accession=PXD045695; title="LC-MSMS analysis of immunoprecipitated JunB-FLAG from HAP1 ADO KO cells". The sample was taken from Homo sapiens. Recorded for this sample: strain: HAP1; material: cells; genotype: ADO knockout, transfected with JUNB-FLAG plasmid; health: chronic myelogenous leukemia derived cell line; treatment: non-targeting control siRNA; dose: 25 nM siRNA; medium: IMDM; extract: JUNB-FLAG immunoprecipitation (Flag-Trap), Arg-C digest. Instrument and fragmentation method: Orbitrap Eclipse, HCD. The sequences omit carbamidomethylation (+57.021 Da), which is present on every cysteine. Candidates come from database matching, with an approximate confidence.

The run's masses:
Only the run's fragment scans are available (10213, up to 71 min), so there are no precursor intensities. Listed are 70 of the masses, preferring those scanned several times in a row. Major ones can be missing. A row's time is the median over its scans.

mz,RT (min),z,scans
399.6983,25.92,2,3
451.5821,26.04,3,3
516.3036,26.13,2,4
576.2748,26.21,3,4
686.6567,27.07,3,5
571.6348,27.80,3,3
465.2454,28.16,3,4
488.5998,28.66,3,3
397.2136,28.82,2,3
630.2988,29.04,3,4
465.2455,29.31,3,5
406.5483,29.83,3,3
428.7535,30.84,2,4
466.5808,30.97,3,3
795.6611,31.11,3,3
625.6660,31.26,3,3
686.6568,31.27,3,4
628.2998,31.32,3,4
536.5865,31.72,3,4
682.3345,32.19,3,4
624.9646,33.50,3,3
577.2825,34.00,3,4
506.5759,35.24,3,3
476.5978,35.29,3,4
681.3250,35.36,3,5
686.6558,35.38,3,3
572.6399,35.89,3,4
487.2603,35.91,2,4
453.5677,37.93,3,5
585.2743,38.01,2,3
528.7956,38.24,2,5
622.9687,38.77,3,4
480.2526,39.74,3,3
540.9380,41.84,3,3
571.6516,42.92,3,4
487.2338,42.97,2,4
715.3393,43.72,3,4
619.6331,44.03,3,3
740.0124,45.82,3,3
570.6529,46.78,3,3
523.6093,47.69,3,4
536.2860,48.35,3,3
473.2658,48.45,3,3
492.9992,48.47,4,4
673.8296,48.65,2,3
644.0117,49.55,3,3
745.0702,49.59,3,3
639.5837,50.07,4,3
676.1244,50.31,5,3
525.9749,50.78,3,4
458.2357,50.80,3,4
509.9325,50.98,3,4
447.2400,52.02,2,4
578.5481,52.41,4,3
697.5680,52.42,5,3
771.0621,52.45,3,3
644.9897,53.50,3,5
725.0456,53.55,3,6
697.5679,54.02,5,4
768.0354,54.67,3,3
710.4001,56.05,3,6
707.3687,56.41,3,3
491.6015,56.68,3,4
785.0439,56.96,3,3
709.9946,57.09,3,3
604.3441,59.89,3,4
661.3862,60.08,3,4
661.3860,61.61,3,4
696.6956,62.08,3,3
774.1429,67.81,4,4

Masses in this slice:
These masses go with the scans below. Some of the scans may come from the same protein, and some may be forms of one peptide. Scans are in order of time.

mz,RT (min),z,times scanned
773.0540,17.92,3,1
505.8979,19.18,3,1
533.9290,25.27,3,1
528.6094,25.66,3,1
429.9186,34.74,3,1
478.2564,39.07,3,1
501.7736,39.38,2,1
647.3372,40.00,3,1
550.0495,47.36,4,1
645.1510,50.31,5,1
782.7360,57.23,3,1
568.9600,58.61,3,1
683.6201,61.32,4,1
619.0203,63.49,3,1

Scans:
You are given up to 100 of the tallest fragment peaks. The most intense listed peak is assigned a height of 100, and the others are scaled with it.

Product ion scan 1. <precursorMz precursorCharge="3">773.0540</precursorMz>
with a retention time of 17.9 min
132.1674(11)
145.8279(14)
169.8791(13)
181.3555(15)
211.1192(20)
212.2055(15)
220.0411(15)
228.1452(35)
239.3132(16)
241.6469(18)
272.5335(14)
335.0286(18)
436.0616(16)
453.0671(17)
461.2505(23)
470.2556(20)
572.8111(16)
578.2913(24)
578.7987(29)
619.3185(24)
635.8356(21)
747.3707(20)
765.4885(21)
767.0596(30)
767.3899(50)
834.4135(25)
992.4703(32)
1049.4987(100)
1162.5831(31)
Putative peptide: ARPPSGSSKATDLGGTSQAGTSQR
P(correct): 0.90
Marked peaks: 211.1192 = b2-NH3, 228.1452 = b2, 461.2505 = b10-H2O^2, 470.2556 = b10^2, 578.2913 = b12^2, 619.3185 = y6, 747.3707 = y7, 767.0596 = parent-H2O^3, 767.3899 = parent-NH3^3, 834.4135 = y8, 992.4703 = y10, 1049.4987 = y11, 1162.5831 = y12

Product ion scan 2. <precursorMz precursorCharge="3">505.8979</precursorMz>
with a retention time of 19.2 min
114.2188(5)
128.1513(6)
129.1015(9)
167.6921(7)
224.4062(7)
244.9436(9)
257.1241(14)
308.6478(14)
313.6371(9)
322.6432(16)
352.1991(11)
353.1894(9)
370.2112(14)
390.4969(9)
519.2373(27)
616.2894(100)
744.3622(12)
Putative peptide: QQICNQQPPCSR
P(correct): 0.90
Marked peaks: 257.1241 = b2, 308.6478 = y5^2, 352.1991 = b3-H2O, 370.2112 = b3, 519.2373 = y4, 616.2894 = y5

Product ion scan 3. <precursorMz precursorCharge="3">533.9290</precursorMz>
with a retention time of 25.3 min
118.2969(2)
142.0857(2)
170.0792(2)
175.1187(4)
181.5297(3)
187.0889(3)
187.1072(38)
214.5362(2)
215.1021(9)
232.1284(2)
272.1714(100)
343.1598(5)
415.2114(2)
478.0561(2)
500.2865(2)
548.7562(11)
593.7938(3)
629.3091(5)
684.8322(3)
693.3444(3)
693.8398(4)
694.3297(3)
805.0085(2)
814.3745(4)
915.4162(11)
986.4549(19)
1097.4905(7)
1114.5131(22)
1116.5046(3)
Putative peptide: DVQATGRIADDADPR
P(correct): 0.90
Marked peaks: 175.1187 = y1, 187.1072 = a2, 215.1021 = b2, 272.1714 = y2, 343.1598 = b3, 593.7938 = y11^2, 629.3091 = y12^2, 684.8322 = y13-NH3^2, 693.3444 = y13^2, 693.8398 = y13^2+i

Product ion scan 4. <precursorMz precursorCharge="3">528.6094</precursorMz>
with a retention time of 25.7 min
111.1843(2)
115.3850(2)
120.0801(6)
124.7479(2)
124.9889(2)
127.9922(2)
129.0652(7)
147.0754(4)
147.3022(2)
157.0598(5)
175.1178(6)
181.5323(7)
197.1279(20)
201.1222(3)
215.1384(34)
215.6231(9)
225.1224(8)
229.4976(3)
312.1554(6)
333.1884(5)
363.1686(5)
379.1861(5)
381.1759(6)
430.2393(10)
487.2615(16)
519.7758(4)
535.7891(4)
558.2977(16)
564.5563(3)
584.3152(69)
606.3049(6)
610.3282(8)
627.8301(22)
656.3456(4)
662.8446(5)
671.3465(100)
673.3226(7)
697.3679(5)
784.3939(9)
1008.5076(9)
Putative peptide: EISSPRIQDAGPASR
P(correct): 0.99
Marked peaks: 129.0652 = int AG, 175.1178 = y1, 201.1222 = int IS, 215.1384 = a2, 215.6231 = y4^2, 225.1224 = b2-H2O, 312.1554 = b3-H2O, 333.1884 = y3, 430.2393 = y4, 487.2615 = y5, 535.7891 = y10^2, 558.2977 = y6, 584.3152 = y11^2, 610.3282 = int PRIQD, 627.8301 = y12^2, 671.3465 = y13^2, 673.3226 = y7, 1008.5076 = b9-H2O

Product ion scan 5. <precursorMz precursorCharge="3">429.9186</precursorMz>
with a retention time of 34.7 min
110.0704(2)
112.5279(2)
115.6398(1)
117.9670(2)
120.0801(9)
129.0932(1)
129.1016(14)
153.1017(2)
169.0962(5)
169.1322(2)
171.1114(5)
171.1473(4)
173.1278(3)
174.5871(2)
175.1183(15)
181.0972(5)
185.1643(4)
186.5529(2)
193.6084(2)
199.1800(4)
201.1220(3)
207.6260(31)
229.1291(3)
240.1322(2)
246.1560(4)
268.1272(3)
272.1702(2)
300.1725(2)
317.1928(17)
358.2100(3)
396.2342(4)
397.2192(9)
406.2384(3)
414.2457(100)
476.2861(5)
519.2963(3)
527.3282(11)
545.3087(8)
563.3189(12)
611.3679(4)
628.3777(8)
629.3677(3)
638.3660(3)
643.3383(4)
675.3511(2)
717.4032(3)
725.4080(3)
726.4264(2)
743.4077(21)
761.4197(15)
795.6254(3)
Putative peptide: KTVFSPTLPAAR
P(correct): 0.99
Marked peaks: 120.0801 = imm(F), 169.0962 = int PA, 173.1278 = int TV-CO, 175.1183 = y1, 201.1220 = int TV, 207.6260 = y4^2, 229.1291 = y2-NH3, 240.1322 = int PAA, 246.1560 = y2, 317.1928 = y3, 396.2342 = y4-H2O, 397.2192 = y4-NH3, 414.2457 = y4, 476.2861 = b4, 527.3282 = y5, 545.3087 = b5-H2O, 563.3189 = b5, 628.3777 = y6, 643.3383 = b6-NH3, 743.4077 = b7-H2O, 761.4197 = b7

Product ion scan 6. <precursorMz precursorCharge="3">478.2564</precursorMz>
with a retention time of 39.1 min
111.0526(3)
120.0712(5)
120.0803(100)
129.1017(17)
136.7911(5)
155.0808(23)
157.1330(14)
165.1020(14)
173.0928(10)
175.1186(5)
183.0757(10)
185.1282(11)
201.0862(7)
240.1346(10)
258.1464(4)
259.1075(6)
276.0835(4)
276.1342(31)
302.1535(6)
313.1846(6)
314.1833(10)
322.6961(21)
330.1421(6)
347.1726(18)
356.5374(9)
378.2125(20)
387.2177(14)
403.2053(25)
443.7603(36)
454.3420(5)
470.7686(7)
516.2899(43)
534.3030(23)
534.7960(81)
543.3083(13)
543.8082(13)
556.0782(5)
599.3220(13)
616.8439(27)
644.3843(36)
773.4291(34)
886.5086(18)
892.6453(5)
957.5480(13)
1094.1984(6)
Putative peptide: EAFQALEKLNNR
P(correct): 0.99
Marked peaks: 120.0803 = imm(F), 157.1330 = int AL-CO, 173.0928 = a2, 175.1186 = y1, 183.0757 = b2-H2O, 185.1282 = int AL, 201.0862 = b2, 240.1346 = int EK-H2O, 258.1464 = int EK, 276.1342 = int FQ, 314.1833 = y5-NH3^2, 322.6961 = y5^2, 330.1421 = b3-H2O, 347.1726 = int AFQ, 378.2125 = y6-H2O^2, 387.2177 = y6^2, 403.2053 = y3, 443.7603 = y7^2, 470.7686 = y8-NH3^2, 516.2899 = y4, 534.3030 = y9-H2O^2, 534.7960 = y9-NH3^2, 543.3083 = y9^2, 543.8082 = y9^2+i, 616.8439 = y10^2, 644.3843 = y5, 773.4291 = y6, 886.5086 = y7, 957.5480 = y8

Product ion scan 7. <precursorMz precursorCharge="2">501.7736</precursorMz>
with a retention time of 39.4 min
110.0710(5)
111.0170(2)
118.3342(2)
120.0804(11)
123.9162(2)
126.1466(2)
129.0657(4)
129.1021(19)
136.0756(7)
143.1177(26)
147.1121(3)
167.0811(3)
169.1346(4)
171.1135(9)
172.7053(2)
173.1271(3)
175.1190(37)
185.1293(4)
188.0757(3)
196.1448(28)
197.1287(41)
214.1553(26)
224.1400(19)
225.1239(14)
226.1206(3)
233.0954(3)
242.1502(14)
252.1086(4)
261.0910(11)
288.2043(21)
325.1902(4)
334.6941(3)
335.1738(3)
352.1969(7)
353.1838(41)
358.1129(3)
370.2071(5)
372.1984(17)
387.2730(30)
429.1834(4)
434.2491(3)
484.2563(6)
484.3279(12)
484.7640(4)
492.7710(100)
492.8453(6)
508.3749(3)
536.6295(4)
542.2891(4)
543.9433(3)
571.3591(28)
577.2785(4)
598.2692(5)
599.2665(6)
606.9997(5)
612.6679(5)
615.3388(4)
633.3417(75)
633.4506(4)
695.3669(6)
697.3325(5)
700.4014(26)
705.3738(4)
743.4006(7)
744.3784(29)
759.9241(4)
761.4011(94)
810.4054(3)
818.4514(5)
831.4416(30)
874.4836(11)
Putative peptide: QLQMDVIR
P(correct): 0.99
Marked peaks: 175.1190 = y1, 214.1553 = a2, 224.1400 = b2-H2O, 225.1239 = b2-NH3, 242.1502 = b2, 288.2043 = y2, 352.1969 = b3-H2O, 353.1838 = b3-NH3, 370.2071 = b3, 372.1984 = y6-H2O^2, 387.2730 = y3, 492.7710 = parent-H2O^2, 598.2692 = b5-H2O, 633.3417 = y5, 697.3325 = b6-H2O, 744.3784 = y6-NH3, 761.4011 = y6, 874.4836 = y7

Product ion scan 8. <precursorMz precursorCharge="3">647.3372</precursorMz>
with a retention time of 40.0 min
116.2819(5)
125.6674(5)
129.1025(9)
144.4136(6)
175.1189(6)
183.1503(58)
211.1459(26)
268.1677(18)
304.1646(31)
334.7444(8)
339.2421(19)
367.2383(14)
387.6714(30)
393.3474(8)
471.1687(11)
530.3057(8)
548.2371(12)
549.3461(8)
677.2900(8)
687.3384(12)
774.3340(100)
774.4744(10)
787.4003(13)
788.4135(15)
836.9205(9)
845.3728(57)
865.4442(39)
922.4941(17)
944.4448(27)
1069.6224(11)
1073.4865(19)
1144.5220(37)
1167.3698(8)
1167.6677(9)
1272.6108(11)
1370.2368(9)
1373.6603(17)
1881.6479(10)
Putative peptide: PLGVSITKAEVAPEEDER
P(correct): 0.99
Marked peaks: 175.1189 = y1, 183.1503 = a2, 211.1459 = b2, 268.1677 = b3, 304.1646 = y2, 339.2421 = a4, 367.2383 = b4, 387.6714 = y6^2, 548.2371 = y4, 549.3461 = b6-H2O, 687.3384 = y12^2, 774.3340 = y6, 787.4003 = y14^2, 845.3728 = y7, 865.4442 = y16^2, 944.4448 = y8, 1073.4865 = y9, 1144.5220 = y10, 1272.6108 = y11, 1373.6603 = y12

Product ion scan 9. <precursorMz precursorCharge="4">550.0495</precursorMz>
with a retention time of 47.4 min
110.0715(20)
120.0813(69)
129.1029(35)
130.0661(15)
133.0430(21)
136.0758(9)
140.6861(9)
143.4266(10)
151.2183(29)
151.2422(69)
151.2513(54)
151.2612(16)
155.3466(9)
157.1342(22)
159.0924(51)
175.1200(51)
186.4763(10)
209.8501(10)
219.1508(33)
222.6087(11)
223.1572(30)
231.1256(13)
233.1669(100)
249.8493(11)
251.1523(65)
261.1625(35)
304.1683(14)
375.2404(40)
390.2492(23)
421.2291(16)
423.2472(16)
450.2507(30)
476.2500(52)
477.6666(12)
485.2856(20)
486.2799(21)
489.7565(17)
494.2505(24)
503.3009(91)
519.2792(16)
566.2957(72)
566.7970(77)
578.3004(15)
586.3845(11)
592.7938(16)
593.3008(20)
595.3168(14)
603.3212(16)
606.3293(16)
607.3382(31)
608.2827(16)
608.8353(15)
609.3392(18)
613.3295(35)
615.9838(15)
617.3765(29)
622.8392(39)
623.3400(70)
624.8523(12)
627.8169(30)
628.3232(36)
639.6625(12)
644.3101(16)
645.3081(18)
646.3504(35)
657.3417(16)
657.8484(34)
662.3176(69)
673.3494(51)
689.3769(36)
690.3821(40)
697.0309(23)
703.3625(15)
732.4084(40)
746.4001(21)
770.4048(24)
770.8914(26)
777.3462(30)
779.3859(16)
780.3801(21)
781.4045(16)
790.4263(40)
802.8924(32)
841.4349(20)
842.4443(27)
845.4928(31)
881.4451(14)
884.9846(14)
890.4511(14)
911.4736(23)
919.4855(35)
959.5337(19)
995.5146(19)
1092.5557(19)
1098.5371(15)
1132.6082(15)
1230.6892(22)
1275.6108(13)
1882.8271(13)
Putative peptide: LFVGAENHVASLNLDNISKR
P(correct): 0.90
Marked peaks: 110.0715 = imm(H), 120.0813 = imm(F), 175.1200 = y1, 233.1669 = a2, 261.1625 = b2, 304.1683 = int FVG, 390.2492 = y3, 423.2472 = y7^2, 607.3382 = y11-NH3^2, 613.3295 = y17^3, 617.3765 = y5, 646.3504 = y18^3, 732.4084 = y6, 845.4928 = y7, 919.4855 = y17^2, 959.5337 = y8, 1230.6892 = y11

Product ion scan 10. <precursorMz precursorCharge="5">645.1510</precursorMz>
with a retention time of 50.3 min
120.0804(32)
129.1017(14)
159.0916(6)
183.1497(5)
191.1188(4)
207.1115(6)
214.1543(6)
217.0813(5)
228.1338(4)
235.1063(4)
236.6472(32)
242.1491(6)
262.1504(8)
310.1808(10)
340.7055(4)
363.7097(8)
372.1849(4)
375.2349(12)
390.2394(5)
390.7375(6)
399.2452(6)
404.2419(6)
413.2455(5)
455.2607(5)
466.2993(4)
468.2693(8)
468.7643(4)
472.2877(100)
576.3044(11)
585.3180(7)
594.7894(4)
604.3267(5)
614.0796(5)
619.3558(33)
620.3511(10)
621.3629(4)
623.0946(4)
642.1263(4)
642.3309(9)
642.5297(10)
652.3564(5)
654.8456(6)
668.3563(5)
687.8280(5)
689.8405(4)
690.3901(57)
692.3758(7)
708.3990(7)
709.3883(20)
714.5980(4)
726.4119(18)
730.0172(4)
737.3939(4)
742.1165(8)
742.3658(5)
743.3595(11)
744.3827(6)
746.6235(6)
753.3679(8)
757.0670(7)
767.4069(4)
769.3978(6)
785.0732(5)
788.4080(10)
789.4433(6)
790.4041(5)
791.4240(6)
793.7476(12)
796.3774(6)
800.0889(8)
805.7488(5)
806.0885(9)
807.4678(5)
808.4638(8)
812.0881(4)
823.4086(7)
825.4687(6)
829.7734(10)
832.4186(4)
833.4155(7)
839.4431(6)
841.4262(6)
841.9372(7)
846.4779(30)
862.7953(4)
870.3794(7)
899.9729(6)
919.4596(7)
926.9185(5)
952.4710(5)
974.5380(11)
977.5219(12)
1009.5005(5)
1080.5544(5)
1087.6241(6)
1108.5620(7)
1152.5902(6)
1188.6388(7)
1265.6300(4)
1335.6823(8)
Putative peptide: QIKINEVQTDVGVDTKHQTLQGVAFPISR
P(correct): 0.99
Marked peaks: 120.0804 = imm(F), 214.1543 = a2, 217.0813 = int TD, 228.1338 = y4-NH3^2, 236.6472 = y4^2, 242.1491 = b2, 262.1504 = y2, 310.1808 = y5^2, 363.7097 = b6^2, 375.2349 = y3, 404.2419 = b7-H2O^2, 413.2455 = b7^2, 455.2607 = y4-NH3, 466.2993 = b4-NH3, 468.2693 = b8-H2O^2, 468.7643 = b8-NH3^2, 472.2877 = y4, 576.3044 = b10-H2O^2, 619.3558 = y5, 654.8456 = b12-NH3^2, 690.3901 = y6, 708.3990 = b6-H2O, 709.3883 = b6-NH3, 726.4119 = b6, 757.0670 = y21^3, 807.4678 = b7-H2O, 846.4779 = y8, 974.5380 = y9, 977.5219 = y18^2, 1087.6241 = y10, 1152.5902 = b10-NH3

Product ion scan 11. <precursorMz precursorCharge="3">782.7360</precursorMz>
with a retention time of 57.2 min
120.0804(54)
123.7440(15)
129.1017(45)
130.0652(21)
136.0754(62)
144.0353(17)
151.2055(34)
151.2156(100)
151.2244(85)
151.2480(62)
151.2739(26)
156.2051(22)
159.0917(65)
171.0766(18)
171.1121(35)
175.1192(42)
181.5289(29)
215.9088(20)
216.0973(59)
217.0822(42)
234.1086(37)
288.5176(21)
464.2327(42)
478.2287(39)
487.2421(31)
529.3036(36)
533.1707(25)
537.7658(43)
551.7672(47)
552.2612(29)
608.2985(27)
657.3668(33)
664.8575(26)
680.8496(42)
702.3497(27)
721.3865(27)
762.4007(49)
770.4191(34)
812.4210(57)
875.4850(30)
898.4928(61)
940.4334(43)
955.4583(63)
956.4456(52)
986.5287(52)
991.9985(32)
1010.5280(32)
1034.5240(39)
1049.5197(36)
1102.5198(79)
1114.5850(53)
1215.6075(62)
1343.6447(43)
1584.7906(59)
Putative peptide: TPEDERNLFIQQIKEGTLQS
P(correct): 0.90
Marked peaks: 120.0804 = imm(F), 171.1121 = a2, 216.0973 = y2-H2O, 217.0822 = y2-NH3, 234.1086 = y2, 478.2287 = b8^2, 487.2421 = y5-H2O, 551.7672 = b9^2, 608.2985 = b10^2, 762.4007 = y7, 875.4850 = y8, 955.4583 = b8, 986.5287 = y9-NH3, 991.9985 = b17-NH3^2, 1102.5198 = b9, 1114.5850 = y10-NH3, 1215.6075 = b10, 1343.6447 = b11, 1584.7906 = b13

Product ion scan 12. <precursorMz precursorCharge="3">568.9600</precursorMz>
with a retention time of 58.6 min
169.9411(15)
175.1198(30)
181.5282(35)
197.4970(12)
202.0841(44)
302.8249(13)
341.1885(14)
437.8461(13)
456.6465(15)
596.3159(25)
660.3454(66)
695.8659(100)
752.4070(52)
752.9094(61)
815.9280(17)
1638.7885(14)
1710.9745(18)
Putative peptide: SNLAQVIRQEFEDR
P(correct): 0.90
Marked peaks: 175.1198 = y1, 202.0841 = b2, 596.3159 = y9^2, 660.3454 = y10^2, 695.8659 = y11^2, 752.4070 = y12^2, 752.9094 = y12^2+i

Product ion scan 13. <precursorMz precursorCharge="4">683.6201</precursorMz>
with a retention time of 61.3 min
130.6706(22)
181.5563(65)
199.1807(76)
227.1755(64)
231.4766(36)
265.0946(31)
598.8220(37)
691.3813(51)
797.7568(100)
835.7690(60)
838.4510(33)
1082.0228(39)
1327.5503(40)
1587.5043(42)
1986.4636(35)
Putative peptide: LLNPNIAKMKEDILYHFNLTTSR
P(correct): 0.60
Marked peaks: 199.1807 = a2, 227.1755 = b2, 691.3813 = y6, 797.7568 = y20^3, 835.7690 = y21^3, 838.4510 = y7

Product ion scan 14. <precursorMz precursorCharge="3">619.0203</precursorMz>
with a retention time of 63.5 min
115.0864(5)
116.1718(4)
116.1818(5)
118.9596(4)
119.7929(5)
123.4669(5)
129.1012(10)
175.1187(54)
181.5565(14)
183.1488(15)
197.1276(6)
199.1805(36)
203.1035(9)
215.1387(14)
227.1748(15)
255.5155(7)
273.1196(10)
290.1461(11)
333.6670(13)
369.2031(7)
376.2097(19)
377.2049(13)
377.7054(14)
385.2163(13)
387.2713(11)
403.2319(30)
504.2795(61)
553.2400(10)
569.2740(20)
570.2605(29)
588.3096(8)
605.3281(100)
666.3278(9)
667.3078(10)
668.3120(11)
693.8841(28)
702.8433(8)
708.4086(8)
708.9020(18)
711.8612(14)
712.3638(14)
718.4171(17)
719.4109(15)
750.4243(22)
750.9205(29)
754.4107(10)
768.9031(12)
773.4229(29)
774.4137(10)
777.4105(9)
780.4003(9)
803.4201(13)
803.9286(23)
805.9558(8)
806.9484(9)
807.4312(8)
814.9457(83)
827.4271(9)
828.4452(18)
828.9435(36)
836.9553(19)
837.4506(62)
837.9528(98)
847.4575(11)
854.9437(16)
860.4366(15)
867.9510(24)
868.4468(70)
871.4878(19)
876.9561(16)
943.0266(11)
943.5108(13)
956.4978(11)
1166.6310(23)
Putative peptide: LLEIVERQLQMDVIR
P(correct): 0.90
Marked peaks: 175.1187 = y1, 199.1805 = a2, 227.1748 = b2, 387.2713 = y3, 693.8841 = y11^2, 750.4243 = y12^2, 750.9205 = y12^2+i, 814.9457 = y13^2, 871.4878 = y14^2
Probably co-isolated: QQKSDPIQEIRDLAEITTLDR, 4+, precursor 618.08. Ions: 290.1461 = y2, 403.2319 = y3, 504.2795 = y4, 605.3281 = y5, 847.4575 = y7

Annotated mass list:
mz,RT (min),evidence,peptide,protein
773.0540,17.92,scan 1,ARPPSGSSKATDLGGTSQAGTSQR,ZC3HAV1
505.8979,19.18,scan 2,QQICNQQPPCSR,ZC3HAV1
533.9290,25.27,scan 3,DVQATGRIADDADPR,ZC3HAV1
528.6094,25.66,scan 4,EISSPRIQDAGPASR,ZC3HAV1
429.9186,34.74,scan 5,KTVFSPTLPAAR,ZC3HAV1
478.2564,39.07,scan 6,EAFQALEKLNNR,TWF1
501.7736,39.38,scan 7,QLQMDVIR,TWF1
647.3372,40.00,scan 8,PLGVSITKAEVAPEEDER,ATF3
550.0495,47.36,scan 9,LFVGAENHVASLNLDNISKR,SEMA3B
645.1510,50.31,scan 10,QIKINEVQTDVGVDTKHQTLQGVAFPISR,TWF1
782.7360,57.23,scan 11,TPEDERNLFIQQIKEGTLQS,ATF3
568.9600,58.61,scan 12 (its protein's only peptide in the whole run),SNLAQVIRQEFEDR,CEP131 (rests on one peptide)
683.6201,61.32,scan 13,LLNPNIAKMKEDILYHFNLTTSR (uncertain),"UPP1, if the peptide is right"
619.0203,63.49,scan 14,LLEIVERQLQMDVIR,TWF1

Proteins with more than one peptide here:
- Scans 1, 2, 3, 4 and 5: 5 peptides of Zinc finger CCCH-type antiviral protein 1 (ZC3HAV1, Q7Z2W4). These scans cover residues 159-170, 306-329, 374-385 and 456-485 of its 902 residues.
- Scans 6, 7, 10 and 14: 4 peptides of Twinfilin-1 (TWF1, Q12792). These scans cover residues 156-196 and 279-293 of its 350 residues.
- Scans 8 and 11: 2 peptides of Cyclic AMP-dependent transcription factor ATF-3 (ATF3, P18847). These scans cover residues 71-88 and 162-181 of its 181 residues.